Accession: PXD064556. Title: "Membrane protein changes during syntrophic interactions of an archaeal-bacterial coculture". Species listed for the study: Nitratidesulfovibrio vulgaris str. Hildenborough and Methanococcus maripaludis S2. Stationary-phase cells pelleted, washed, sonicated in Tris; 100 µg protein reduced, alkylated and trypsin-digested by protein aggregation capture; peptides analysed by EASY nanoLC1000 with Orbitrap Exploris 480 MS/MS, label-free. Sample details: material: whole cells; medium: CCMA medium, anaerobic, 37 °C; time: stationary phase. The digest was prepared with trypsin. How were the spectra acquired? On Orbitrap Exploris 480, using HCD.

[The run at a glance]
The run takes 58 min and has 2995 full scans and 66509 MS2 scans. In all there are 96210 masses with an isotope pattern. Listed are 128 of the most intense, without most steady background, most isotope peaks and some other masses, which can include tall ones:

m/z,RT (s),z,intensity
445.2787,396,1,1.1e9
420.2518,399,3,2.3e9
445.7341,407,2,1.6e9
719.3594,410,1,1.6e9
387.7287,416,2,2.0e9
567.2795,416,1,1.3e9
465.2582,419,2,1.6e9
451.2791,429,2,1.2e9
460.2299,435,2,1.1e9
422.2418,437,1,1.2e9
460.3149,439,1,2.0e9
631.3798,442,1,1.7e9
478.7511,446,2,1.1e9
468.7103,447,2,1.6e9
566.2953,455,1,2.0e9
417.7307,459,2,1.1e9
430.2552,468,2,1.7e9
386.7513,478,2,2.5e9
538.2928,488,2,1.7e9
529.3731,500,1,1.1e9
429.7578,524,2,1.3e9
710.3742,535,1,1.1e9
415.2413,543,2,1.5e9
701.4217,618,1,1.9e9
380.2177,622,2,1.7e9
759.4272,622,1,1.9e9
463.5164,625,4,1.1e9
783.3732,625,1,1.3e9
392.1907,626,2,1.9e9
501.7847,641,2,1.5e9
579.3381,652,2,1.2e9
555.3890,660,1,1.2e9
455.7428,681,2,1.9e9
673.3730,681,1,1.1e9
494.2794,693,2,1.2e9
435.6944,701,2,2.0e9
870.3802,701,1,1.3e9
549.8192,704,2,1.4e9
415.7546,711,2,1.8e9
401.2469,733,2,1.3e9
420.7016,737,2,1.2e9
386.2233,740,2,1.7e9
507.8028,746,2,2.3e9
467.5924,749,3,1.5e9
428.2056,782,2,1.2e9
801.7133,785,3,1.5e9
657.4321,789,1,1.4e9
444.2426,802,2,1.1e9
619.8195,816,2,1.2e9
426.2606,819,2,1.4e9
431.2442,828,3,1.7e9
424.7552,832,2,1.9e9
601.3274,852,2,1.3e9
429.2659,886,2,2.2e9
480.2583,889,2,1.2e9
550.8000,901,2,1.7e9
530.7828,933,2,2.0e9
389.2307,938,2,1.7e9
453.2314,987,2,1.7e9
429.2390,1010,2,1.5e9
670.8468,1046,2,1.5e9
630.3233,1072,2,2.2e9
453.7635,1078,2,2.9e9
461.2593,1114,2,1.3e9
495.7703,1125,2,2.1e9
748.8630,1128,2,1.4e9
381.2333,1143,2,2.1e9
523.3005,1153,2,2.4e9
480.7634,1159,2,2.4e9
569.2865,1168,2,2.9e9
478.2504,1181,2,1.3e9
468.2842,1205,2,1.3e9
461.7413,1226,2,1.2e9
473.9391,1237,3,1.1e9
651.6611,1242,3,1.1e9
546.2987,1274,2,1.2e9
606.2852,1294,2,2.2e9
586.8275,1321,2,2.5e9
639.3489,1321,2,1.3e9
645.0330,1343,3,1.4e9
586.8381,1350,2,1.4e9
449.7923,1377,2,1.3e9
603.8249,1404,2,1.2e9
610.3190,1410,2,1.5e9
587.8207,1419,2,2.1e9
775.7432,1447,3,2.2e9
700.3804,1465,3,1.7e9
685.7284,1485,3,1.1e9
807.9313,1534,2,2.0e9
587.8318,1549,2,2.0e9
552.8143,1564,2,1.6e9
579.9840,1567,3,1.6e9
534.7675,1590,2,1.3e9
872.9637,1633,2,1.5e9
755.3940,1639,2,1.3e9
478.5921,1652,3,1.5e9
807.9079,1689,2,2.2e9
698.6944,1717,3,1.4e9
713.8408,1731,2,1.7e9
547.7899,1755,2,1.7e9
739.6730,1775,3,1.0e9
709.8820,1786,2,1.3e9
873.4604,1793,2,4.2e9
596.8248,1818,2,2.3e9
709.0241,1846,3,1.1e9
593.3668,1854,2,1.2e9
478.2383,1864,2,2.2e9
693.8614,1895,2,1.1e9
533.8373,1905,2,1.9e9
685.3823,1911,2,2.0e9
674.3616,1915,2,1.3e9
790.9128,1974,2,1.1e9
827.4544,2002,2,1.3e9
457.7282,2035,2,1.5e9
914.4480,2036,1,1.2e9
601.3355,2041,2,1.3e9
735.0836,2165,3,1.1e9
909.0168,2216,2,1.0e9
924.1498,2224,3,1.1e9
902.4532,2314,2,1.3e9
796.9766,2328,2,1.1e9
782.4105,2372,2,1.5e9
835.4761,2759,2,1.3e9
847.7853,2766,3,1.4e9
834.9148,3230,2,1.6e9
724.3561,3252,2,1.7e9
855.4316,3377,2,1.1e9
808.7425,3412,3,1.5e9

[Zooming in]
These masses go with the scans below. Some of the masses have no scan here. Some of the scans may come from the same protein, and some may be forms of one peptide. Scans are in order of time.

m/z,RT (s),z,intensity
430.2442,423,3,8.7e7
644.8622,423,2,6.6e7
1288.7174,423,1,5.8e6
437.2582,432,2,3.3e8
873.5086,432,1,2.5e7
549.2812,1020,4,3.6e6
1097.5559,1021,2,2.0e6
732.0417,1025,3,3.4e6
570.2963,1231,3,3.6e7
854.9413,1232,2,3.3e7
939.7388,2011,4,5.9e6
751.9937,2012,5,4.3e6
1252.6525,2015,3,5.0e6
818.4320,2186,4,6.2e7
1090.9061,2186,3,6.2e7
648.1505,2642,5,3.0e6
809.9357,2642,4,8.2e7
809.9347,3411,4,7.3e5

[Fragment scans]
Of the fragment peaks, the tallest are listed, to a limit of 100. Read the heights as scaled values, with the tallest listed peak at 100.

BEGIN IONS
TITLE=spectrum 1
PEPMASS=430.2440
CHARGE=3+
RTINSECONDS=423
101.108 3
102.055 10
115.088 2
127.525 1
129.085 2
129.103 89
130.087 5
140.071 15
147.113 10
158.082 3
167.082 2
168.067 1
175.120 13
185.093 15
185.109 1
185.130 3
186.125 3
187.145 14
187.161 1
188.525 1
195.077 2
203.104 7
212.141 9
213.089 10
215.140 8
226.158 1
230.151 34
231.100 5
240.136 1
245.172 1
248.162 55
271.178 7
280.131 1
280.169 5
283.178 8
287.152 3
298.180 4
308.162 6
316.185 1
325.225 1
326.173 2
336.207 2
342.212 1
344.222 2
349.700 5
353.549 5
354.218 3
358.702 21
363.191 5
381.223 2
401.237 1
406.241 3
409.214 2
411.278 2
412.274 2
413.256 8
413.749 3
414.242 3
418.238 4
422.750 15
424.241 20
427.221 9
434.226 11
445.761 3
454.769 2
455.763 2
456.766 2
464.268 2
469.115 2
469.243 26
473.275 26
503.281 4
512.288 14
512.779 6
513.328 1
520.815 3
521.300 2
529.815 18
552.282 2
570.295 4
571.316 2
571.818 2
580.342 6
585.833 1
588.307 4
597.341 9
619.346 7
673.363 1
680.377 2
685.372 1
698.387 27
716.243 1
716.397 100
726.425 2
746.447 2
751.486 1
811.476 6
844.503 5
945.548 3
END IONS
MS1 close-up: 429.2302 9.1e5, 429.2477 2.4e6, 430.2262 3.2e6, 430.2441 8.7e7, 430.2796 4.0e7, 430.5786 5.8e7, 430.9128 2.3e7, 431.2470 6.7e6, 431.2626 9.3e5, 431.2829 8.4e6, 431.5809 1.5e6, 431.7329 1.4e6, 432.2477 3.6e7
Sequence: ETITKPGKADTK
Confidence in the match: 0.99
Close rivals: -
Fragment matches: 716.40 (y(7)); 129.10 (y(1)-18); 248.16 (y(2)); 230.15 (y(2)-18); 698.39 (y(7)-18); 469.24 (PGKAD internal); 473.28 (y(9)(2+)); 358.70 (y(7)(2+)); 424.24 (precursor-18(3+)); 529.82 (y(10)(2+)); 422.75 (y(8)(2+)); 512.29 (b(10)-18(2+)); 187.15 (TI-28 internal); 434.23 (y(4)); 147.11 (y(1)); 213.09 (b(2)-18); 102.06 (a(1)); 427.22 (b(4)-18); 215.14 (TI internal); 283.18 (KPG internal); 203.10 (a(2)); 619.35 (y(6)); 512.78 (b(10)-17(2+)); 580.34 (y(11)(2+)); 844.50 (y(8)); 130.09 (y(1)-17); 353.55 (y(10)(3+)); 349.70 (y(7)-18(2+)); 231.10 (b(2)); 363.19 (y(3)); 570.30 (PGKADT internal); 354.22 (PGKA internal); 414.24 (y(8)-17(2+)); 520.82 (y(10)-18(2+)); 101.11 (imm. K); 186.13 (GK internal); 945.55 (y(9)); 413.75 (y(8)-18(2+)); 521.30 (y(10)-17(2+)); 464.27 (y(9)-18(2+)); 326.17 (b(3)-18); 571.82 (b(11)(2+)); 454.77 (b(9)-18(2+)); 226.16 (KP internal); 316.19 (a(3))

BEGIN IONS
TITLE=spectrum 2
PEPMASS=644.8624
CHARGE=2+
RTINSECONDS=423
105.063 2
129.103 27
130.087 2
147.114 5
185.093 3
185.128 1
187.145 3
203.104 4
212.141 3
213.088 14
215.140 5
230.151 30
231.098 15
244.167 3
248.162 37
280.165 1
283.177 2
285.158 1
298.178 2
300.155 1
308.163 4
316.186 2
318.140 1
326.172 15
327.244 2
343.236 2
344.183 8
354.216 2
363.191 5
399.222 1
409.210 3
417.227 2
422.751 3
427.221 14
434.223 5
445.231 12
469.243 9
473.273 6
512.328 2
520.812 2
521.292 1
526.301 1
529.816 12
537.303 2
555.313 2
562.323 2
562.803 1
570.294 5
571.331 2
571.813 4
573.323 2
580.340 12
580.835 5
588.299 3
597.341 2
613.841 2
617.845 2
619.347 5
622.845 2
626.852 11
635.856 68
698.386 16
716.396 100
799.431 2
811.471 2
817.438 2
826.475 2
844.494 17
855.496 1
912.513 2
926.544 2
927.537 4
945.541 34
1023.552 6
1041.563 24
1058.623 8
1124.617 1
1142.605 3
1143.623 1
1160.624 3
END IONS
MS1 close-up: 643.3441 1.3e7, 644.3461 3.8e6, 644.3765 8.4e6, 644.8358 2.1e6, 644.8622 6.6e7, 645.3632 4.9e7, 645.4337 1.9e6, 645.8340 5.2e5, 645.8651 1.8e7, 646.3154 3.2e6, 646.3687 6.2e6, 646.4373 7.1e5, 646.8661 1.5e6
The same neutral mass as scan 1, at another charge and at about the same time. Shared peaks include scan 1's y(6), y(7), y(8), y(8)(2+), y(9), y(9)(2+), y(10)(2+) and y(11)(2+).
Sequence: ETITKPGKADTK
Confidence in the match: 0.99
Close rivals: -
Fragment matches: 716.40 (y(7)); 635.86 (precursor-18(2+)); 248.16 (y(2)); 945.54 (y(9)); 230.15 (y(2)-18); 129.10 (y(1)-18); 1041.56 (b(10)); 844.49 (y(8)); 698.39 (y(7)-18); 326.17 (b(3)-18); 231.10 (b(2)); 427.22 (b(4)-18); 213.09 (b(2)-18); 445.23 (b(4)); 580.34 (y(11)(2+)); 529.82 (y(10)(2+)); 469.24 (PGKAD internal); 1058.62 (y(10)); 344.18 (b(3)); 1023.55 (b(10)-18); 473.27 (y(9)(2+)); 434.22 (y(4)); 363.19 (y(3)); 147.11 (y(1)); 570.29 (PGKADT internal); 619.35 (y(6)); 215.14 (TI internal); 203.10 (a(2)); 927.54 (y(9)-18); 571.81 (b(11)(2+)); 1142.61 (b(11)); 422.75 (y(8)(2+)); 187.15 (TI-28 internal); 343.24 (ITK internal); 826.48 (y(8)-18); 573.32 (b(5)); 571.33 (y(11)-18(2+)); 555.31 (b(5)-18); 130.09 (y(1)-17); 283.18 (KPG internal); 354.22 (PGKA internal); 316.19 (a(3)); 562.32 (y(5)); 520.81 (y(10)-18(2+)); 926.54 (b(9)); 855.50 (b(8)); 562.80 (b(11)-18(2+))

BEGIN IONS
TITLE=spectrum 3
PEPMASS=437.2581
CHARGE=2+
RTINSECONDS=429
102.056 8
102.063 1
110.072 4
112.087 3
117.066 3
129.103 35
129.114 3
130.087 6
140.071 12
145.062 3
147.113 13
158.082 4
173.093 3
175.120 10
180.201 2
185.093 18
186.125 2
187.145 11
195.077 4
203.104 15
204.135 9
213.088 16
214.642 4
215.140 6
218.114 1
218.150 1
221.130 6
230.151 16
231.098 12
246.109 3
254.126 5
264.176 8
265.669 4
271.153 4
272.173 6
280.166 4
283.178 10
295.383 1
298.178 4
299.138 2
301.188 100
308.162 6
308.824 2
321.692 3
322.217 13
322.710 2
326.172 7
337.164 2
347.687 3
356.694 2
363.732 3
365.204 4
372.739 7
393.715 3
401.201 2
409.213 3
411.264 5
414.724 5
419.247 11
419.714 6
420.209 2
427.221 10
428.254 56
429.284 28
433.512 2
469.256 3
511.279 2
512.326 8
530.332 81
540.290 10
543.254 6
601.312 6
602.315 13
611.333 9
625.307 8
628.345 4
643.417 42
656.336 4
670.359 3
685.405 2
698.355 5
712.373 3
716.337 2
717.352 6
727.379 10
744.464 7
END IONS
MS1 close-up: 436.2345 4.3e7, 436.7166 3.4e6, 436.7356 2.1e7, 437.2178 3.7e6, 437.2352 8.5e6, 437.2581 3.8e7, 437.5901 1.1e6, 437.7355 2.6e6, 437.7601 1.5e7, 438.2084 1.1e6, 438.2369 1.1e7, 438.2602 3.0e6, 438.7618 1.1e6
Against scan 1, this peptide measures about 415.21 Da lighter. Recurring here: scan 1's b(2) and y(1). Moved by the same mass, divided by the ion's charge: that scan's y(6) to 204.14 (y(2) here), y(7) to 301.19 (y(3) here), y(8) to 429.28 (y(4) here), y(9) to 530.33 (y(5) here), y(9)(2+) to 265.67 (y(5)(2+) here).
Sequence: ETITKPGK
Confidence in the match: 0.99
Close rivals: -
Fragment matches: 301.19 (y(3)); 530.33 (y(5)); 428.25 (precursor-18(2+)); 643.42 (y(6)); 129.10 (y(1)-18); 429.28 (y(4)); 213.09 (b(2)-18); 230.15 (TK internal); 203.10 (a(2)); 147.11 (y(1)); 231.10 (b(2)); 187.15 (TI-28 internal); 427.22 (b(4)-18); 283.18 (y(3)-18); 204.14 (y(2)); 512.33 (y(5)-18); 102.06 (a(1)); 744.46 (y(7)); 372.74 (y(7)(2+)); 326.17 (b(3)-18); 130.09 (y(1)-17); 215.14 (TI internal); 265.67 (y(5)(2+)); 363.73 (y(7)-18(2+)); 186.13 (y(2)-18)

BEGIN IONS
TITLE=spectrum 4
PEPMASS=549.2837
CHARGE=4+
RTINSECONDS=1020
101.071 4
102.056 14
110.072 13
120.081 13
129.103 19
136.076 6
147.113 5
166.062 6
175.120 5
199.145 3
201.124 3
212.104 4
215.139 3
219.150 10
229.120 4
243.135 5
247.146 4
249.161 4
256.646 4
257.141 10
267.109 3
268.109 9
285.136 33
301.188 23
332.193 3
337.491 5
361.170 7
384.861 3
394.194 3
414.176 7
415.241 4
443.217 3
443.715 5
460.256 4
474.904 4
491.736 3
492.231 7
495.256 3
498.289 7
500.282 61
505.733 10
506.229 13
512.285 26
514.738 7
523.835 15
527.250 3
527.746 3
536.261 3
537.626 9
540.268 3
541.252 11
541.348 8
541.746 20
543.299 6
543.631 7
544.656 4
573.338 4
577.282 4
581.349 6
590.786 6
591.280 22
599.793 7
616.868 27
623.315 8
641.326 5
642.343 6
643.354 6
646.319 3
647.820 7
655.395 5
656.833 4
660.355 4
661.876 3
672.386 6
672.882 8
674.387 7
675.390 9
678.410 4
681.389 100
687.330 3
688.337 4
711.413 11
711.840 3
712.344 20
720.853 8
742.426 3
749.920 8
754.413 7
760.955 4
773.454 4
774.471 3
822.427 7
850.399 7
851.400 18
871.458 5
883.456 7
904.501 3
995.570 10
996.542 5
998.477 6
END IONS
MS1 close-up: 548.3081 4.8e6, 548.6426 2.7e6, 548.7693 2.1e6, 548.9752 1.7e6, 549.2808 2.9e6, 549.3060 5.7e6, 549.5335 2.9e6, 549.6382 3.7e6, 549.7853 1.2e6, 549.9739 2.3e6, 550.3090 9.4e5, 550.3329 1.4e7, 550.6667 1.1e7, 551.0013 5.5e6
Sequence: QSGGRGQYGHAVIEIEPNPGK
Confidence in the match: 0.90
Close rivals: -
Fragment matches: 512.29 (y(5)); 301.19 (y(3)); 591.28 (b(12)-17(2+)); 541.75 (b(11)-17(2+)); 712.34 (b(14)-17(2+)); 129.10 (y(1)-18); 102.06 (imm. E); 110.07 (imm. H); 506.23 (b(10)-17(2+)); 541.25 (b(11)-18(2+)); 505.73 (b(10)-18(2+)); 720.85 (b(14)(2+)); 623.32 (y(6)-18); 647.82 (b(13)-17(2+)); 514.74 (b(10)(2+)); 754.41 (y(7)); 599.79 (b(12)(2+)); 883.46 (y(8)); 590.79 (b(12)-18(2+)); 643.35 (y(12)-18(2+)); 136.08 (imm. Y); 996.54 (y(9)); 641.33 (y(6)); 147.11 (y(1)); 256.65 (y(5)(2+)); 101.07 (a(1)); 495.26 (y(5)-17)

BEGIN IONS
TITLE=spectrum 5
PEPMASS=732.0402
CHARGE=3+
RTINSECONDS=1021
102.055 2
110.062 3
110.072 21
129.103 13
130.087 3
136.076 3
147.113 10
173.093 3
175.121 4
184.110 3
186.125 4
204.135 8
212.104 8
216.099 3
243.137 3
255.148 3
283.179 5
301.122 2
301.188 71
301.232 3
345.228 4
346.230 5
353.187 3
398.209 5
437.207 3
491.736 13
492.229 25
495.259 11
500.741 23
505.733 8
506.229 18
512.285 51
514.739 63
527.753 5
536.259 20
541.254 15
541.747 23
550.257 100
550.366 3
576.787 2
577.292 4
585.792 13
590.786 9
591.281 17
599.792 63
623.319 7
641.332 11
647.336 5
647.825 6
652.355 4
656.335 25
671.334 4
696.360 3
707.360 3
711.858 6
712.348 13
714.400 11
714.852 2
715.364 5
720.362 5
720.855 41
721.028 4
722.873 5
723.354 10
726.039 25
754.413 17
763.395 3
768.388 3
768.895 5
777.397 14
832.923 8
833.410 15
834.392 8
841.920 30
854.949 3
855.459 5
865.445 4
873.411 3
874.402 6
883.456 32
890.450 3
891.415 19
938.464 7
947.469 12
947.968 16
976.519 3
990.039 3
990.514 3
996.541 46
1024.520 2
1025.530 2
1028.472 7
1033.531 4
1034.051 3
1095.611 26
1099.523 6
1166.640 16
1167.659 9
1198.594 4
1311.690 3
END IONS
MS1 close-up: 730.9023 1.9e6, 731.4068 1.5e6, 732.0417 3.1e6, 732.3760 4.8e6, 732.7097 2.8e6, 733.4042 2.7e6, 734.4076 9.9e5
The same neutral mass as scan 4, at another charge and at about the same time. Shared peaks include that scan's b(14)(2+), y(1), y(3), y(5), y(6), y(7), y(8) and y(9).
Sequence: QSGGRGQYGHAVIEIEPNPGK
Confidence in the match: 0.99
Close rivals: -
Fragment matches: 550.26 (b(11)(2+)); 301.19 (y(3)); 514.74 (b(10)(2+)); 599.79 (b(12)(2+)); 512.29 (y(5)); 996.54 (y(9)); 720.86 (b(14)(2+)); 883.46 (y(8)); 841.92 (b(16)(2+)); 1095.61 (y(10)); 656.34 (b(13)(2+)); 726.04 (precursor-18(3+)); 541.75 (b(11)-17(2+)); 110.07 (imm. H); 891.42 (b(9)); 506.23 (b(10)-17(2+)); 754.41 (y(7)); 591.28 (b(12)-17(2+)); 1166.64 (y(11)); 947.97 (b(18)(2+) iso1); 541.25 (b(11)-18(2+)); 833.41 (b(16)-17(2+)); 777.40 (b(15)(2+)); 712.35 (b(14)-17(2+)); 129.10 (y(1)-18); 947.47 (b(18)(2+)); 641.33 (y(6)); 495.26 (y(5)-17); 147.11 (y(1)); 590.79 (b(12)-18(2+)); 204.14 (y(2)); 505.73 (b(10)-18(2+)); 832.92 (b(16)-18(2+)); 834.39 (b(8)); 212.10 (PN internal); 623.32 (y(6)-18); 1028.47 (b(10)); 938.46 (b(18)-18(2+)); 647.83 (b(13)-17(2+)); 711.86 (b(14)-18(2+)); 283.18 (y(3)-18); 398.21 (y(4)-17); 647.34 (b(13)-18(2+)); 652.36 (y(12)(2+)); 671.33 (b(7)); 865.45 (y(8)-18); 186.13 (y(2)-18); 1033.53 (y(20)(2+)); 854.95 (y(16)(2+)); 184.11 (PN-28 internal); 890.45 (b(17)(2+)); 130.09 (y(1)-17); 437.21 (b(9)-18(2+)); 136.08 (imm. Y); 243.14 (IE internal); 216.10 (b(2)); 873.41 (b(9)-18); 768.39 (b(15)-18(2+)); 102.06 (imm. E)

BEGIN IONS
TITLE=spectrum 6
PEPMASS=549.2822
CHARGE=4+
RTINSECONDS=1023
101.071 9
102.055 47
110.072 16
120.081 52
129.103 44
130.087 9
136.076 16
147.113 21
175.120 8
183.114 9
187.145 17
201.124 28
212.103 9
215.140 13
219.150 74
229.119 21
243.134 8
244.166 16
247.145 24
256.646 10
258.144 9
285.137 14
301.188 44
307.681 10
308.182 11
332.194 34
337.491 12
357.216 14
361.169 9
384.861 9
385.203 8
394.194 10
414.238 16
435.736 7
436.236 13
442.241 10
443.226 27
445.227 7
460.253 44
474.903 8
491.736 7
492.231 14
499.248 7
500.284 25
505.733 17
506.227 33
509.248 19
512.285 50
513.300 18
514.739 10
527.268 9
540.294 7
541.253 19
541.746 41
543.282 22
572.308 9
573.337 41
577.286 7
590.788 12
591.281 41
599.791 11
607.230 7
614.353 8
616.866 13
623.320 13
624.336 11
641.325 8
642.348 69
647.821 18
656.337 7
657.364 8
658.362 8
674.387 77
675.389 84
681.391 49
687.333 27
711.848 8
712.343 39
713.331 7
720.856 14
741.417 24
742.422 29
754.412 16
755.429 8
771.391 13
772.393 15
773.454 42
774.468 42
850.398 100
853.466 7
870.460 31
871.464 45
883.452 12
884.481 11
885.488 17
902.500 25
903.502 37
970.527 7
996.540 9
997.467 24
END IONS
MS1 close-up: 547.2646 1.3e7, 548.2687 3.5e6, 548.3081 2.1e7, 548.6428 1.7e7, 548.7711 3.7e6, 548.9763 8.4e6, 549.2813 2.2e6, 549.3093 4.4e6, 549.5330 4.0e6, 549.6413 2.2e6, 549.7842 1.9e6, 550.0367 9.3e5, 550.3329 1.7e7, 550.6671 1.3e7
Same neutral mass as scan 5, at another charge and at about the same time. The peaks in common include scan 5's b(14)(2+), y(1), y(3), y(5), y(6), y(7), y(8) and y(9).
Sequence: QSGGRGQYGHAVIEIEPNPGK
Confidence in the match: 0.90
Close rivals: -
Fragment matches: 512.29 (y(5)); 102.06 (imm. E); 129.10 (y(1)-18); 301.19 (y(3)); 541.75 (b(11)-17(2+)); 591.28 (b(12)-17(2+)); 712.34 (b(14)-17(2+)); 506.23 (b(10)-17(2+)); 147.11 (y(1)); 541.25 (b(11)-18(2+)); 647.82 (b(13)-17(2+)); 505.73 (b(10)-18(2+)); 110.07 (imm. H); 754.41 (y(7)); 136.08 (imm. Y); 720.86 (b(14)(2+)); 623.32 (y(6)-18); 590.79 (b(12)-18(2+)); 883.45 (y(8)); 599.79 (b(12)(2+)); 514.74 (b(10)(2+)); 256.65 (y(5)(2+)); 996.54 (y(9)); 101.07 (a(1)); 130.09 (y(1)-17); 711.85 (b(14)-18(2+)); 641.33 (y(6)); 656.34 (b(13)(2+))

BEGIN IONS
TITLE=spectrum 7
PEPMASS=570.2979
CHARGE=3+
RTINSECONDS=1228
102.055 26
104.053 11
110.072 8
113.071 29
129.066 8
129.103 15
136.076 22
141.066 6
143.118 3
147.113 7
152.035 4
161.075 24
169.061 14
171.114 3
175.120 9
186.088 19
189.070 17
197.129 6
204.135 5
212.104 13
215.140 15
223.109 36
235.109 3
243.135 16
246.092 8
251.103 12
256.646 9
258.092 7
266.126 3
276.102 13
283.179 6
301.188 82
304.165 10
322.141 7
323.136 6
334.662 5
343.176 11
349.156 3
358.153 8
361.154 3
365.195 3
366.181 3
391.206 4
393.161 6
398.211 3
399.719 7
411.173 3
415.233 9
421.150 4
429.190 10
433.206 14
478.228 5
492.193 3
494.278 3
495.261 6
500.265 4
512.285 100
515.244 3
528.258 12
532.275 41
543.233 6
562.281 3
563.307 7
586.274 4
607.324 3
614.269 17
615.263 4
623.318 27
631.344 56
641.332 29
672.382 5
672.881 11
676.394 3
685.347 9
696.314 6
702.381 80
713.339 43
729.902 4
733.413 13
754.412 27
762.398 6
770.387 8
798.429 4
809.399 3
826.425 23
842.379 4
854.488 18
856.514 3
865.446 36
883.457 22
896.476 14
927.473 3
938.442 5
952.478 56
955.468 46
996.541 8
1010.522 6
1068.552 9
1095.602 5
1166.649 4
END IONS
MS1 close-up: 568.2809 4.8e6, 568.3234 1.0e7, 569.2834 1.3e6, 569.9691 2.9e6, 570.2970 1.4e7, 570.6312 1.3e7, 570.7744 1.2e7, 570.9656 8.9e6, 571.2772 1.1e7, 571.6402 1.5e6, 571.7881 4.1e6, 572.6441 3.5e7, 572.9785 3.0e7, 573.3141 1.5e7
Against scan 5, the neutral mass is about 485.23 Da lighter. The peaks in common include that scan's y(3), y(5), y(6), y(7), y(8), y(9), y(10) and y(11). Moved by the same mass: that scan's b(8) to 349.16 (b(3) here), b(10) to 543.23 (b(5) here).
Sequence: GQYGHAVIEIEPNPGK
Confidence in the match: 0.99
Close rivals: -
Fragment matches: 512.29 (y(5)); 301.19 (y(3)); 955.47 (b(9)); 713.34 (b(7)); 865.45 (y(8)-18); 641.33 (y(6)); 623.32 (y(6)-18); 754.41 (y(7)); 102.06 (imm. E); 826.43 (b(8)); 883.46 (y(8)); 136.08 (imm. Y); 186.09 (b(2)); 614.27 (b(6)); 243.14 (IE internal); 215.14 (IE-28 internal); 129.10 (y(1)-18); 169.06 (b(2)-17); 212.10 (PN internal); 429.19 (YGHA internal); 415.23 (y(4)); 685.35 (a(7)); 1068.55 (b(10)); 256.65 (y(5)(2+)); 996.54 (y(9)); 358.15 (YGH internal); 110.07 (imm. H); 147.11 (y(1)); 762.40 (y(14)(2+)); 283.18 (y(3)-18); 495.26 (y(5)-17); 543.23 (b(5)); 696.31 (b(7)-17); 204.14 (y(2)); 938.44 (b(9)-17); 1095.60 (y(10)); 798.43 (a(8)); 586.27 (a(6)); 1166.65 (y(11)); 927.47 (a(9)); 365.20 (GHAV internal); 143.12 (AV-28 internal); 171.11 (AV internal); 266.13 (GHA internal); 349.16 (b(3)); 809.40 (b(8)-17); 366.18 (PNPG internal)
Likely interfering peptide: GMSYAVVEER, 2+, precursor 570.77. Ions: 175.12 (y(1)); 189.07 (b(2)); 276.10 (b(3)); 304.17 (y(2)); 433.21 (y(3)); 532.28 (y(4)); 631.34 (y(5)); 702.38 (y(6)); 952.48 (y(8))

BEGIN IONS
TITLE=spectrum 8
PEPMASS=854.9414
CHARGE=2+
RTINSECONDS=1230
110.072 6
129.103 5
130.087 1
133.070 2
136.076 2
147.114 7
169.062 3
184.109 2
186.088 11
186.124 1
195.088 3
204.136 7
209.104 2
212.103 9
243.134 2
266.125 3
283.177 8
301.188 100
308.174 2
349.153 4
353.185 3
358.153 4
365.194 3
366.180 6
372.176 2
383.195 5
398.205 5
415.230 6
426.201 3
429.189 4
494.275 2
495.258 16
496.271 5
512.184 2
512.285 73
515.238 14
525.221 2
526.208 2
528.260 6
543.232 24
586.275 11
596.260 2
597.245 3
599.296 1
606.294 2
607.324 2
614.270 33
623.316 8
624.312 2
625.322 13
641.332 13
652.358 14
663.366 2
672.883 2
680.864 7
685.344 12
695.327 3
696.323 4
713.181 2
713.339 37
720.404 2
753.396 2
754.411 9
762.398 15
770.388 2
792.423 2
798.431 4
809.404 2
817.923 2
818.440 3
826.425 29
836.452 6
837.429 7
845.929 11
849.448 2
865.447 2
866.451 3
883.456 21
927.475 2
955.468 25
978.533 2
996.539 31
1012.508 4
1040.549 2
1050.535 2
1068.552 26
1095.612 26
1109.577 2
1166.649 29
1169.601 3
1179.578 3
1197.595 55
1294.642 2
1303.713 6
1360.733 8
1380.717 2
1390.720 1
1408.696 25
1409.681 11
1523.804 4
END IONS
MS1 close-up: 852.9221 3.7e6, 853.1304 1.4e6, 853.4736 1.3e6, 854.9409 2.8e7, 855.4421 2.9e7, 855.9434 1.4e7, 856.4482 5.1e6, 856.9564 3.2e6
The same neutral mass as scan 7, in a different charge state and at about the same time. The peaks in common include scan 7's y(5), y(6), y(7), y(8), y(9), y(10), y(11) and y(14)(2+).
Sequence: GQYGHAVIEIEPNPGK
Confidence in the match: 0.99
Close rivals: -
Fragment matches: 301.19 (y(3)); 512.29 (y(5)); 1197.60 (b(11)); 713.34 (b(7)); 614.27 (b(6)); 996.54 (y(9)); 1166.65 (y(11)); 826.43 (b(8)); 1095.61 (y(10)); 1068.55 (b(10)); 955.47 (b(9)); 1408.70 (b(13)); 543.23 (b(5)); 883.46 (y(8)); 495.26 (y(5)-17); 762.40 (y(14)(2+)); 652.36 (y(12)(2+)); 515.24 (a(5)); 641.33 (y(6)); 685.34 (a(7)); 845.93 (precursor-18(2+)); 186.09 (b(2)); 586.28 (a(6)); 212.10 (PN internal); 754.41 (y(7)); 283.18 (y(3)-18); 1360.73 (y(13)); 623.32 (y(6)-18); 204.14 (y(2)); 680.86 (y(13)(2+)); 147.11 (y(1)); 415.23 (y(4)); 110.07 (imm. H); 1303.71 (y(12)); 366.18 (PNPG internal); 398.21 (y(4)-17); 129.10 (y(1)-18); 429.19 (YGHA internal); 349.15 (b(3)); 798.43 (a(8)); 358.15 (YGH internal); 1523.80 (y(14)); 1179.58 (b(11)-18); 195.09 (GH internal); 169.06 (b(2)-17); 1169.60 (a(11)); 365.19 (GHAV internal); 866.45 (y(8)-18 iso1); 266.13 (GHA internal); 695.33 (b(7)-18); 597.25 (b(6)-17); 865.45 (y(8)-18); 1294.64 (b(12)); 308.17 (HAV internal); 209.10 (HA internal); 753.40 (y(14)-18(2+)); 817.92 (y(15)-17(2+)); 809.40 (b(8)-17); 184.11 (PN-28 internal); 526.21 (b(5)-17); 136.08 (imm. Y); 372.18 (EIE internal); 927.48 (a(9)); 243.13 (IE internal); 525.22 (b(5)-18); 596.26 (b(6)-18); 1050.54 (b(10)-18); 978.53 (y(9)-18); 599.30 (b(11)(2+)); 130.09 (y(1)-17); 186.12 (y(2)-18)

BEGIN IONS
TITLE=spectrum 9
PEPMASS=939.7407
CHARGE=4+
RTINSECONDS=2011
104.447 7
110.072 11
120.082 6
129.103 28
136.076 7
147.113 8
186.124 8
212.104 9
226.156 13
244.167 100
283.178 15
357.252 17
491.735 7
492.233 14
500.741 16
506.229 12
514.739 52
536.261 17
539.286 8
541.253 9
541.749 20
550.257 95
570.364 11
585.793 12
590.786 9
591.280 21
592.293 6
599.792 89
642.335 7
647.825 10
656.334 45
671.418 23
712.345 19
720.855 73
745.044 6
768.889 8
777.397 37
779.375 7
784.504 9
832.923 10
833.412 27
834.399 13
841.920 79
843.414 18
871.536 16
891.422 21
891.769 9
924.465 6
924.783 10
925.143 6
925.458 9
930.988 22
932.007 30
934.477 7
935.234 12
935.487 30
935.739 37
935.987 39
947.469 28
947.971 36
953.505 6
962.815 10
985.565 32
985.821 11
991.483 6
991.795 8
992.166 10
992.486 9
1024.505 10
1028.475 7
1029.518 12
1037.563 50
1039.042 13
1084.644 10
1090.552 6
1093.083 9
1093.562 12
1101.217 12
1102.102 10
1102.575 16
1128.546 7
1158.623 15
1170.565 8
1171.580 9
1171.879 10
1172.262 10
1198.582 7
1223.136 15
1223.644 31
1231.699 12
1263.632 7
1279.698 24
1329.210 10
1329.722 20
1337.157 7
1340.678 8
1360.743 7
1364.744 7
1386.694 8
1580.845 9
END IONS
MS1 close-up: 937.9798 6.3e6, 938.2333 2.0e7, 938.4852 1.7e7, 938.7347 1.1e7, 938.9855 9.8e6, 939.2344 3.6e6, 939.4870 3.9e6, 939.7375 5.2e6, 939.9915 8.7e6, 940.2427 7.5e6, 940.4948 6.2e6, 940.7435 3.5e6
Compared with scan 4, this peptide measures about 1561.83 Da heavier. Recurring here: scan 4's b(10)(2+), b(12)(2+), b(14)(2+) and y(1). Shifted by that mass, divided by the ion's charge: that scan's y(5)(2+) to 1037.56 (y(20)(2+) here).
Sequence: QSGGRGQYGHAVIEIEPNPGKGYEFVNSITGGVIPK
Confidence in the match: 0.99
Close rivals: -
Fragment matches: 244.17 (y(2)); 550.26 (b(11)(2+)); 599.79 (b(12)(2+)); 841.92 (b(16)(2+)); 720.86 (b(14)(2+)); 514.74 (b(10)(2+)); 1037.56 (y(20)(2+)); 656.33 (b(13)(2+)); 935.99 (precursor-17(4+) iso2); 935.74 (precursor-17(4+) iso1); 777.40 (b(15)(2+)); 947.97 (b(18)(2+) iso1); 985.57 (y(10)); 1223.64 (y(23)(2+) iso1); 935.49 (precursor-17(4+)); 932.01 (y(18)(2+)); 129.10 (y(1)-18); 947.47 (b(18)(2+)); 833.41 (b(16)-17(2+)); 1279.70 (y(24)(2+)); 671.42 (y(7)); 891.42 (b(9)); 591.28 (b(12)-17(2+)); 1329.72 (y(25)(2+) iso1); 541.75 (b(11)-17(2+)); 712.35 (b(14)-17(2+)); 357.25 (y(3)); 871.54 (y(9)); 283.18 (PGK internal); 1158.62 (y(22)(2+)); 1223.14 (y(23)(2+)); 834.40 (b(8)); 226.16 (y(2)-18); 1231.70 (y(12)); 1093.56 (y(21)-17(2+)); 506.23 (b(10)-17(2+)); 935.23 (precursor-18(4+)); 570.36 (y(6)); 110.07 (imm. H); 1329.21 (y(25)(2+)); 647.83 (b(13)-17(2+)); 1024.51 (b(20)(2+)); 1084.64 (y(11)); 832.92 (b(16)-18(2+)); 541.25 (b(11)-18(2+)); 590.79 (b(12)-18(2+)); 1171.58 (b(34)(3+)); 1580.85 (y(15)); 784.50 (y(8)); 212.10 (PN internal); 1093.08 (y(21)-18(2+)); 147.11 (y(1)); 768.89 (b(15)-17(2+)); 186.12 (GK internal); 1364.74 (y(26)(2+)); 1198.58 (b(12)); 136.08 (imm. Y); 1028.48 (b(10)); 1360.74 (y(13)); 745.04 (b(22)(3+)); 991.48 (b(28)(3+)); 924.47 (b(26)(3+)); 120.08 (imm. F)

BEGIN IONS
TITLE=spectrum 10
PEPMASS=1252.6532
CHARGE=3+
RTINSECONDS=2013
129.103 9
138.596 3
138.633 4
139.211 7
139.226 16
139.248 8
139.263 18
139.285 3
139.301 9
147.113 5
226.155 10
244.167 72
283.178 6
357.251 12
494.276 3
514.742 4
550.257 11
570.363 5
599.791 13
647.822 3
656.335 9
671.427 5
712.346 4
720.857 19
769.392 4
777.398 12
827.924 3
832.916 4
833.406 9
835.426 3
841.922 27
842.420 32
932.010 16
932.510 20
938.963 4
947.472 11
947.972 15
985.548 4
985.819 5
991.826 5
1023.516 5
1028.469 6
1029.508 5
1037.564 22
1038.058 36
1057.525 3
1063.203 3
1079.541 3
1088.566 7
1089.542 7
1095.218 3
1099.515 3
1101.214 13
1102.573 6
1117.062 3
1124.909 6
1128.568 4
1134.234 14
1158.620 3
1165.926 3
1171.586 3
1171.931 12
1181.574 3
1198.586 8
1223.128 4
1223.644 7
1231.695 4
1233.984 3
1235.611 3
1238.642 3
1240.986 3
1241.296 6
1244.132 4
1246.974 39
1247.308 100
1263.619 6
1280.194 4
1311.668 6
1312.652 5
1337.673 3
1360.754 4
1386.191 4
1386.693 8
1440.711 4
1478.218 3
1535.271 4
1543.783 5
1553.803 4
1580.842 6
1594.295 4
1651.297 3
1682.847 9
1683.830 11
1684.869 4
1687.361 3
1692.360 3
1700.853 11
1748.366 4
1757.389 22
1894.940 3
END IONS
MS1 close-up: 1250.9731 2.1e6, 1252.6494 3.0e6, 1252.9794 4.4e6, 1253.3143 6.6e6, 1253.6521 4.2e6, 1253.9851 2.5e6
The same neutral mass as scan 9, at another charge and at about the same time. Recurring here: that scan's y(6), y(12), y(13), y(15), y(18)(2+), y(20)(2+), y(22)(2+) and y(23)(2+).
Sequence: QSGGRGQYGHAVIEIEPNPGKGYEFVNSITGGVIPK
Confidence in the match: 0.90
Close rivals: -
Fragment matches: 1247.31 (precursor-17(3+) iso1); 244.17 (y(2)); 1246.97 (precursor-17(3+)); 1038.06 (y(20)(2+) iso1); 842.42 (b(16)(2+) iso1); 841.92 (b(16)(2+)); 1037.56 (y(20)(2+)); 932.51 (y(18)(2+) iso1); 720.86 (b(14)(2+)); 932.01 (y(18)(2+)); 947.97 (b(18)(2+) iso1); 599.79 (b(12)(2+)); 357.25 (y(3)); 777.40 (b(15)(2+)); 947.47 (b(18)(2+)); 550.26 (b(11)(2+)); 226.16 (y(2)-18); 129.10 (y(1)-18); 656.34 (b(13)(2+)); 833.41 (b(16)-17(2+)); 1682.85 (b(16)); 1386.69 (b(26)(2+) iso1); 1198.59 (b(12)); 1088.57 (b(21)(2+)); 1311.67 (b(13)); 1580.84 (y(15)); 283.18 (PGK internal); 1028.47 (b(10)); 147.11 (y(1)); 570.36 (y(6)); 1553.80 (b(15)); 938.96 (b(18)-17(2+)); 1748.37 (b(34)-17(2+)); 514.74 (b(10)(2+)); 1360.75 (y(13)); 712.35 (b(14)-17(2+)); 1386.19 (b(26)(2+)); 1231.70 (y(12)); 1440.71 (b(14)); 1223.13 (y(23)(2+)); 832.92 (b(16)-18(2+)); 1158.62 (y(22)(2+)); 1099.52 (b(11)); 494.28 (PNPGK internal); 1478.22 (b(28)-17(2+)); 647.82 (b(13)-17(2+)); 1117.06 (b(22)(2+)); 1181.57 (b(12)-17); 1079.54 (b(21)-18(2+))

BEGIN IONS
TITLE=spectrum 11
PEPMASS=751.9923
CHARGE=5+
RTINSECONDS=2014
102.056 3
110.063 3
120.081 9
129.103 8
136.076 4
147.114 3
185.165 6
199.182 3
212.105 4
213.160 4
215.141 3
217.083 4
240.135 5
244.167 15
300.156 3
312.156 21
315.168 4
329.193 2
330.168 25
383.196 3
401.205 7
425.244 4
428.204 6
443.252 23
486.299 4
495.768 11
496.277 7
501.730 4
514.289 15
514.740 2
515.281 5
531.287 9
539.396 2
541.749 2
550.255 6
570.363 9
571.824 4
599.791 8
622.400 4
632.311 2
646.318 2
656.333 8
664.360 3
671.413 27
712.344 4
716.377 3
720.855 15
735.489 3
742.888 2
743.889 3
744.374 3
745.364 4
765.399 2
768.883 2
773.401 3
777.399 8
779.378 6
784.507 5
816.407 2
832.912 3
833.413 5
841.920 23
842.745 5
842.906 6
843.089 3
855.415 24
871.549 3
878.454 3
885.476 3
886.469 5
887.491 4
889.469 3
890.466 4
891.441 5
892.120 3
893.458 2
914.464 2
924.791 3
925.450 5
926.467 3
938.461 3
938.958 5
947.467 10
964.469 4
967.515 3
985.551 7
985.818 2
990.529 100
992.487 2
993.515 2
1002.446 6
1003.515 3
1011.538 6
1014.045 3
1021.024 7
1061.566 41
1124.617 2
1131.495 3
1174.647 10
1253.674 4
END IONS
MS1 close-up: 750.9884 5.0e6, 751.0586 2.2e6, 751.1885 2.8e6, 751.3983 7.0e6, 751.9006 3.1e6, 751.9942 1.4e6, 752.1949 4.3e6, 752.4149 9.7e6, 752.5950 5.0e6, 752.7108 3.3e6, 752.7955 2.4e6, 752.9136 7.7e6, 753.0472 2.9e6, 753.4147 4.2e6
Same neutral mass as scan 9, at another charge and at about the same time. Shared peaks include scan 9's b(15)(2+), b(16)(2+), b(18)(2+), y(1), y(2), y(6), y(7) and y(8).
Sequence: QSGGRGQYGHAVIEIEPNPGKGYEFVNSITGGVIPK
Confidence in the match: 0.90
Close rivals: -
Fragment matches: 671.41 (y(7)); 841.92 (b(16)(2+)); 244.17 (y(2)); 720.86 (b(14)(2+)); 947.47 (b(18)(2+)); 570.36 (y(6)); 120.08 (imm. F); 777.40 (b(15)(2+)); 599.79 (b(12)(2+)); 656.33 (b(13)(2+)); 129.10 (y(1)-18); 550.26 (b(11)(2+)); 833.41 (b(16)-17(2+)); 891.44 (b(25)(3+)); 886.47 (y(25)(3+)); 784.51 (y(8)); 938.96 (b(18)-17(2+)); 712.34 (b(14)-17(2+)); 315.17 (NSI internal); 136.08 (imm. Y); 938.46 (b(18)-18(2+)); 147.11 (y(1)); 832.91 (b(16)-18(2+)); 102.06 (imm. E); 768.88 (b(15)-17(2+)); 632.31 (PGKGYE internal); 514.74 (b(10)(2+)); 541.75 (b(11)-17(2+))
Likely interfering peptide: EKPDLVTLDLEM[Oxidation]PNEWGPR, 3+, precursor 752.38. Ions: 329.19 (y(3)); 855.42 (y(7)); 1002.45 (y(8)); 1011.54 (b(9)); 1124.62 (b(10)); 1131.50 (y(9)); 1253.67 (b(11))

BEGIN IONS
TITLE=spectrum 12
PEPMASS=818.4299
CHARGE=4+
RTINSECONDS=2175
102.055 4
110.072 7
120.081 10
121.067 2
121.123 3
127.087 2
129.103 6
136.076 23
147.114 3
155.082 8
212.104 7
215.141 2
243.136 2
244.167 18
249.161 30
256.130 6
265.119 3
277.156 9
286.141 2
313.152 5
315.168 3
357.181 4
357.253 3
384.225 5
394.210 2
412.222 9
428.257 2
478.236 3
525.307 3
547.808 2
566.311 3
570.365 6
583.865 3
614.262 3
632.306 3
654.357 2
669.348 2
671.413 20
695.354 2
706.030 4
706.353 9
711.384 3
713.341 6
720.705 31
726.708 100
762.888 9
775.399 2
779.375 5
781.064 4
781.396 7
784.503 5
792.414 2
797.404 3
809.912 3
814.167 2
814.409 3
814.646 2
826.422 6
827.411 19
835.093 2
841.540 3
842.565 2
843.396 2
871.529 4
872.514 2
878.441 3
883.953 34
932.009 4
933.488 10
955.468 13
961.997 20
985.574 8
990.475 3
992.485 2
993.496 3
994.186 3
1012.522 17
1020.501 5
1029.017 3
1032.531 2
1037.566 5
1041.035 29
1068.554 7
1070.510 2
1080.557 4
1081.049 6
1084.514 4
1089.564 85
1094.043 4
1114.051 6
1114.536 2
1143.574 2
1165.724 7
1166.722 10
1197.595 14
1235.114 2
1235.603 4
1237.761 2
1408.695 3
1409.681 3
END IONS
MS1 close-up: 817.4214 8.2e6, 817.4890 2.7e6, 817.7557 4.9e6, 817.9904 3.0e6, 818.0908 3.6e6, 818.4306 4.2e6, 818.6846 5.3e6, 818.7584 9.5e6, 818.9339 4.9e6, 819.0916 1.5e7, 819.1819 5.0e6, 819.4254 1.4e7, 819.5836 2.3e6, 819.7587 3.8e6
Relative to scan 11, the neutral mass is about 485.23 Da lighter. The peaks in common include that scan's y(1), y(2), y(6), y(7) and y(8). Moved by the same mass, divided by the ion's charge: that scan's b(14)(2+) to 478.24 (b(9)(2+) here).
Sequence: GQYGHAVIEIEPNPGKGYEFVNSITGGVIPK
Confidence in the match: 0.99
Close rivals: -
Fragment matches: 136.08 (imm. Y); 671.41 (y(7)); 244.17 (y(2)); 1197.60 (b(11)); 955.47 (b(9)); 120.08 (imm. F); 985.57 (y(10)); 1068.55 (b(10)); 110.07 (imm. H); 570.37 (y(6)); 713.34 (b(7)); 129.10 (y(1)-18); 826.42 (b(8)); 1020.50 (b(19)(2+)); 784.50 (y(8)); 1037.57 (y(20)(2+)); 871.53 (y(9)); 102.06 (imm. E); 1094.04 (b(20)(2+)); 932.01 (y(18)(2+)); 1235.60 (b(23)-17(2+)); 147.11 (y(1)); 315.17 (NSI internal); 357.25 (y(3)); 1408.70 (b(13)); 478.24 (b(9)(2+)); 632.31 (PGKGYE internal); 814.17 (precursor-17(4+)); 1143.57 (b(21)(2+))

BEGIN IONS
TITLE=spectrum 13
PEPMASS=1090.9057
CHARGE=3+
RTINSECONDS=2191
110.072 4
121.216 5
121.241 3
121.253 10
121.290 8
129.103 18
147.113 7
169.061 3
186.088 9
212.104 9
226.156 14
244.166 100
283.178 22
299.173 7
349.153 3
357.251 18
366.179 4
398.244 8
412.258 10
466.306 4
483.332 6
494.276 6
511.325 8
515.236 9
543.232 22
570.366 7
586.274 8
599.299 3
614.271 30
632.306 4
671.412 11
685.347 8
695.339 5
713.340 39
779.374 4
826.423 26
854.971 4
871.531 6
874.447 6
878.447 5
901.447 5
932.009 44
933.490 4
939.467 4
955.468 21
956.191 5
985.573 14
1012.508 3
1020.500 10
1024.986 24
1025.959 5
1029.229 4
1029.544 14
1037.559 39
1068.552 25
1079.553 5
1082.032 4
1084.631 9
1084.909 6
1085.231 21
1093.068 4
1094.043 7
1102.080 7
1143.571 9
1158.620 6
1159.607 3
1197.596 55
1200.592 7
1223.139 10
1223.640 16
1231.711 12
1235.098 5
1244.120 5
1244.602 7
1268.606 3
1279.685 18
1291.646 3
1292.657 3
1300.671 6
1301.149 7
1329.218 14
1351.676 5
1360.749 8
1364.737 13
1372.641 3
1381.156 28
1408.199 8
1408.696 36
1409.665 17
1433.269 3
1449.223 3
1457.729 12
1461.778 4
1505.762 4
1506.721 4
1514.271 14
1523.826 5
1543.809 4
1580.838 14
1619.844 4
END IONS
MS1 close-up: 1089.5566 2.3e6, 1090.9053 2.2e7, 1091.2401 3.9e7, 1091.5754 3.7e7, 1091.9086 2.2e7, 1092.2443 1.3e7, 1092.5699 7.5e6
The same neutral mass as scan 12, in a different charge state and at about the same time. Recurring here: that scan's y(2), y(3), y(6), y(7), y(9), y(10), y(18)(2+) and y(20)(2+).
Sequence: GQYGHAVIEIEPNPGKGYEFVNSITGGVIPK
Confidence in the match: 0.99
Close rivals: -
Fragment matches: 244.17 (y(2)); 1197.60 (b(11)); 932.01 (y(18)(2+)); 1037.56 (y(20)(2+)); 713.34 (b(7)); 1408.70 (b(13)); 614.27 (b(6)); 826.42 (b(8)); 1068.55 (b(10)); 543.23 (b(5)); 283.18 (PGK internal); 955.47 (b(9)); 1085.23 (precursor-17(3+)); 357.25 (y(3)); 129.10 (y(1)-18); 1279.69 (y(24)(2+)); 1223.64 (y(23)(2+) iso1); 985.57 (y(10)); 1514.27 (b(29)(2+)); 1329.22 (y(25)(2+)); 1580.84 (y(15)); 226.16 (y(2)-18); 1364.74 (y(26)(2+)); 1457.73 (b(28)(2+)); 1231.71 (y(12)); 671.41 (y(7)); 1020.50 (b(19)(2+)); 1223.14 (y(23)(2+)); 186.09 (b(2)); 1143.57 (b(21)(2+)); 515.24 (a(5)); 212.10 (PN internal); 1360.75 (y(13)); 1408.20 (b(27)(2+)); 586.27 (a(6)); 685.35 (a(7)); 1102.08 (y(21)(2+)); 1200.59 (b(22)(2+)); 1094.04 (b(20)(2+)); 570.37 (y(6)); 147.11 (y(1)); 494.28 (PNPGK internal); 1084.91 (precursor-18(3+)); 874.45 (b(17)(2+)); 871.53 (y(9)); 1158.62 (y(22)(2+)); 1523.83 (y(14)); 1235.10 (b(23)-18(2+)); 854.97 (y(16)(2+)); 366.18 (PNPG internal); 632.31 (PGKGYE internal); 110.07 (imm. H); 1093.07 (y(21)-18(2+)); 1461.78 (y(28)(2+)); 1449.22 (b(28)-17(2+)); 599.30 (b(11)(2+)); 1291.65 (b(24)-18(2+)); 169.06 (b(2)-17); 349.15 (b(3)); 1433.27 (y(27)(2+))

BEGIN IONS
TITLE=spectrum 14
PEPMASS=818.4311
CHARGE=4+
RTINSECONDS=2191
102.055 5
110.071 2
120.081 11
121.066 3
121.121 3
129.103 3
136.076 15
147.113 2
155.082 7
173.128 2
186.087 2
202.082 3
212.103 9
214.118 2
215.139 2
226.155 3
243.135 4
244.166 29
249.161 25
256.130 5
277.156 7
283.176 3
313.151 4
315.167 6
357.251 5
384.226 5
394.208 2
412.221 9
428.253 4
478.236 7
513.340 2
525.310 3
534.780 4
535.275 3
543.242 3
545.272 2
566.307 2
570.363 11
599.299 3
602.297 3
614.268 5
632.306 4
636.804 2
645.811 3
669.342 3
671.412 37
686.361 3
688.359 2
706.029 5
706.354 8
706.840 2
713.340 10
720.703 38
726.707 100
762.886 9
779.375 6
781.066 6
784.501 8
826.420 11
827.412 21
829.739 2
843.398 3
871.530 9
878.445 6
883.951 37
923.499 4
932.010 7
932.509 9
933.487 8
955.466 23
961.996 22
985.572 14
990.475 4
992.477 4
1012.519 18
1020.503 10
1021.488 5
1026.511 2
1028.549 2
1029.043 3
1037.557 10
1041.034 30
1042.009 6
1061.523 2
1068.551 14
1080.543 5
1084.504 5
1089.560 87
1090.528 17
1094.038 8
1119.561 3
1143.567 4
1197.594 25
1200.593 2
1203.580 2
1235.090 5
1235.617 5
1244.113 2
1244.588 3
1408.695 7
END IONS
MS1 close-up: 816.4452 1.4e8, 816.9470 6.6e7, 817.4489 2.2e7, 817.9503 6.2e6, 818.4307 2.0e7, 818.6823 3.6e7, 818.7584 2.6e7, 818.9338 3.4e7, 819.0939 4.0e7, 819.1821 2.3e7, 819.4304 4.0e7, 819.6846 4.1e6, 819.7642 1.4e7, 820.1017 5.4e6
The same neutral mass as scan 13, in a different charge state and at about the same time. The peaks in common include that scan's y(2), y(3), y(6), y(7), y(9), y(10), y(18)(2+) and y(20)(2+).
Sequence: GQYGHAVIEIEPNPGKGYEFVNSITGGVIPK
Confidence in the match: 0.99
Close rivals: -
Fragment matches: 671.41 (y(7)); 244.17 (y(2)); 1197.59 (b(11)); 955.47 (b(9)); 136.08 (imm. Y); 985.57 (y(10)); 1068.55 (b(10)); 826.42 (b(8)); 120.08 (imm. F); 570.36 (y(6)); 1020.50 (b(19)(2+)); 713.34 (b(7)); 1037.56 (y(20)(2+)); 871.53 (y(9)); 932.51 (y(18)(2+) iso1); 1094.04 (b(20)(2+)); 784.50 (y(8)); 1408.70 (b(13)); 932.01 (y(18)(2+)); 478.24 (b(9)(2+)); 315.17 (NSI internal); 614.27 (b(6)); 102.06 (imm. E); 357.25 (y(3)); 1235.09 (b(23)-18(2+)); 1143.57 (b(21)(2+)); 534.78 (b(10)(2+)); 923.50 (y(18)-17(2+)); 632.31 (PGKGYE internal); 1029.04 (y(20)-17(2+)); 599.30 (b(11)(2+)); 129.10 (y(1)-18); 283.18 (PGK internal); 226.16 (y(2)-18); 513.34 (y(5)); 1244.11 (b(23)(2+)); 1200.59 (b(22)(2+)); 214.12 (GGV internal); 1028.55 (y(20)-18(2+)); 186.09 (b(2)); 147.11 (y(1)); 829.74 (b(23)(3+)); 110.07 (imm. H)

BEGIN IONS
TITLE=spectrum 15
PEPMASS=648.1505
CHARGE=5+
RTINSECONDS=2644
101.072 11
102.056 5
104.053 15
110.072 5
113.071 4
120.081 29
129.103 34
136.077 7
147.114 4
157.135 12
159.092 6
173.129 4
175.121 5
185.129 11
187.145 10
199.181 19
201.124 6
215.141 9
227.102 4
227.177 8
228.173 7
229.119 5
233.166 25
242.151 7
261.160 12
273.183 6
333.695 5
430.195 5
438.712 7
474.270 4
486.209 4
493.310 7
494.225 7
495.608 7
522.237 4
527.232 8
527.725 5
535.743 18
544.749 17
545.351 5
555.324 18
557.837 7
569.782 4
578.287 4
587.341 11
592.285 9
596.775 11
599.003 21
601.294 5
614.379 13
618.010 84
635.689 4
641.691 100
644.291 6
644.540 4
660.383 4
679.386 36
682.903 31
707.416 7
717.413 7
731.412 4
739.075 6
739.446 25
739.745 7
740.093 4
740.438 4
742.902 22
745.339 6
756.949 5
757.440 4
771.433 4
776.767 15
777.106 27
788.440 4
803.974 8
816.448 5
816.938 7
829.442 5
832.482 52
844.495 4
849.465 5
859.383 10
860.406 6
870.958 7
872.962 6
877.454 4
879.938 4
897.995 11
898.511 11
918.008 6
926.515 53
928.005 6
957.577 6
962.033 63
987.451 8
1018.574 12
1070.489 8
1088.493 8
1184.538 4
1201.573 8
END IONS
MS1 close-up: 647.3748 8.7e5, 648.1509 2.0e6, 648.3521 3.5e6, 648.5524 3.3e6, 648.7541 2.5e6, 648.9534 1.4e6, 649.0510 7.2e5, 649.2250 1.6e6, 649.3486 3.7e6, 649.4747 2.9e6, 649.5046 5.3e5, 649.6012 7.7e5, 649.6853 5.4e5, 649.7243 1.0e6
Sequence: VKGDDETNQTLIAGMGELHLEIIVDRLTR
Confidence in the match: 0.99
Close rivals: -
Fragment matches: 641.69 (y(17)(3+)); 618.01 (y(16)(3+)); 962.03 (y(17)(2+)); 926.52 (y(16)(2+)); 832.48 (y(14)(2+)); 679.39 (y(18)(3+)); 682.90 (y(11)(2+)); 739.45 (y(12)(2+)); 599.00 (y(15)(3+)); 199.18 (LI-28 internal); 555.32 (y(14)(3+)); 535.74 (b(10)-18(2+)); 544.75 (b(10)(2+)); 104.05 (imm. M); 614.38 (y(10)(2+)); 1018.57 (y(18)(2+)); 157.14 (IA-28 internal); 898.00 (y(15)(2+)); 185.13 (IA internal); 101.07 (imm. Q); 859.38 (b(8)); 187.15 (TL-28 internal); 215.14 (TL internal); 592.29 (b(11)-18(2+)); 1070.49 (b(10)-18); 987.45 (b(9)); 227.18 (LI internal); 803.97 (y(13)(2+)); 1088.49 (b(10)); 1201.57 (b(11)); 493.31 (y(8)(2+)); 228.17 (b(2)); 494.23 (b(9)(2+)); 242.15 (IAG internal); 557.84 (y(9)(2+)); 644.29 (b(6)); 745.34 (b(7)); 918.01 (y(16)-17(2+)); 273.18 (y(4)(2+)); 545.35 (y(4)); 175.12 (y(1)); 601.29 (b(11)(2+)); 430.20 (b(8)(2+)); 102.06 (imm. E); 110.07 (imm. H); 644.54 (precursor-18(5+)); 1184.54 (b(11)-17); 660.38 (y(5))

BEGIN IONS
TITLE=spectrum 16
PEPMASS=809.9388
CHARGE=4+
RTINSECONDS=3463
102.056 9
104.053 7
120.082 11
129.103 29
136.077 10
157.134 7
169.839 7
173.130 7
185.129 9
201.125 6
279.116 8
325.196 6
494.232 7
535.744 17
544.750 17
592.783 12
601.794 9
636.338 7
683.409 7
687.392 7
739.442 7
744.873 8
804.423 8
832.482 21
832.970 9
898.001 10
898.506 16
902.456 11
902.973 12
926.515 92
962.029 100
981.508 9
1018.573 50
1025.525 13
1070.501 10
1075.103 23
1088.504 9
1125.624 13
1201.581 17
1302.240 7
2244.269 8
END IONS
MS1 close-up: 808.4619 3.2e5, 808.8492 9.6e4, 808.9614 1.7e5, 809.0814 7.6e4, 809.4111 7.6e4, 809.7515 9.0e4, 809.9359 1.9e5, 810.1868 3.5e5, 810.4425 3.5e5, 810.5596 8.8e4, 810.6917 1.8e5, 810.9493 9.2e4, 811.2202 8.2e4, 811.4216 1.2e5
The same neutral mass as scan 15, in a different charge state, but 14 min later. Recurring here: that scan's b(10)(2+), b(11), y(12)(2+), y(14)(2+), y(15)(2+), y(16)(2+), y(17)(2+) and y(18)(2+).
Sequence: VKGDDETNQTLIAGMGELHLEIIVDRLTR
Confidence in the match: 0.90
Close rivals: -
Fragment matches: 962.03 (y(17)(2+)); 926.52 (y(16)(2+)); 1018.57 (y(18)(2+)); 1075.10 (y(19)(2+)); 832.48 (y(14)(2+)); 544.75 (b(10)(2+)); 1201.58 (b(11)); 535.74 (b(10)-18(2+)); 898.51 (y(15)(2+) iso1); 1125.62 (y(20)(2+)); 592.78 (b(11)-17(2+)); 898.00 (y(15)(2+)); 102.06 (imm. E); 185.13 (IA internal); 1088.50 (b(10)); 739.44 (y(12)(2+)); 104.05 (imm. M); 157.13 (IA-28 internal)

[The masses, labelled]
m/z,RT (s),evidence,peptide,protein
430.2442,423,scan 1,ETITKPGKADTK,fusA
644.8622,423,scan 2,ETITKPGKADTK,fusA
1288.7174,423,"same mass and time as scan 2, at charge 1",ETITKPGKADTK,fusA
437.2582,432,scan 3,ETITKPGK,fusA
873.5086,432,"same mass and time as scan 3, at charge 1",ETITKPGK,fusA
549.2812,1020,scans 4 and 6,QSGGRGQYGHAVIEIEPNPGK,fusA
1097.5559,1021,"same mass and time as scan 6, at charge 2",QSGGRGQYGHAVIEIEPNPGK,fusA
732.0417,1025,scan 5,QSGGRGQYGHAVIEIEPNPGK,fusA
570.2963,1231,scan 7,GQYGHAVIEIEPNPGK,fusA
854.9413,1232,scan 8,GQYGHAVIEIEPNPGK,fusA
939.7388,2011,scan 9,QSGGRGQYGHAVIEIEPNPGKGYEFVNSITGGVIPK,fusA
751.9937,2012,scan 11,QSGGRGQYGHAVIEIEPNPGKGYEFVNSITGGVIPK,fusA
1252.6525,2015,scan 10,QSGGRGQYGHAVIEIEPNPGKGYEFVNSITGGVIPK,fusA
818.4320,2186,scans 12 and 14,GQYGHAVIEIEPNPGKGYEFVNSITGGVIPK,fusA
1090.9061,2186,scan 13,GQYGHAVIEIEPNPGKGYEFVNSITGGVIPK,fusA
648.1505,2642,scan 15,VKGDDETNQTLIAGMGELHLEIIVDRLTR,fusA
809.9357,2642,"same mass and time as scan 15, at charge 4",VKGDDETNQTLIAGMGELHLEIIVDRLTR,fusA
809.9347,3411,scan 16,VKGDDETNQTLIAGMGELHLEIIVDRLTR,fusA

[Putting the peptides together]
- Scans 1, 2, 3, 4, 5, 6, 7, 8, 9, 10, 11, 12, 13, 14, 15 and 16: 7 peptides of Elongation factor G (fusA, Q72CI3, Nitratidesulfovibrio vulgaris). These scans cover residues 440-468, 485-496 and 500-535 of its 691 residues.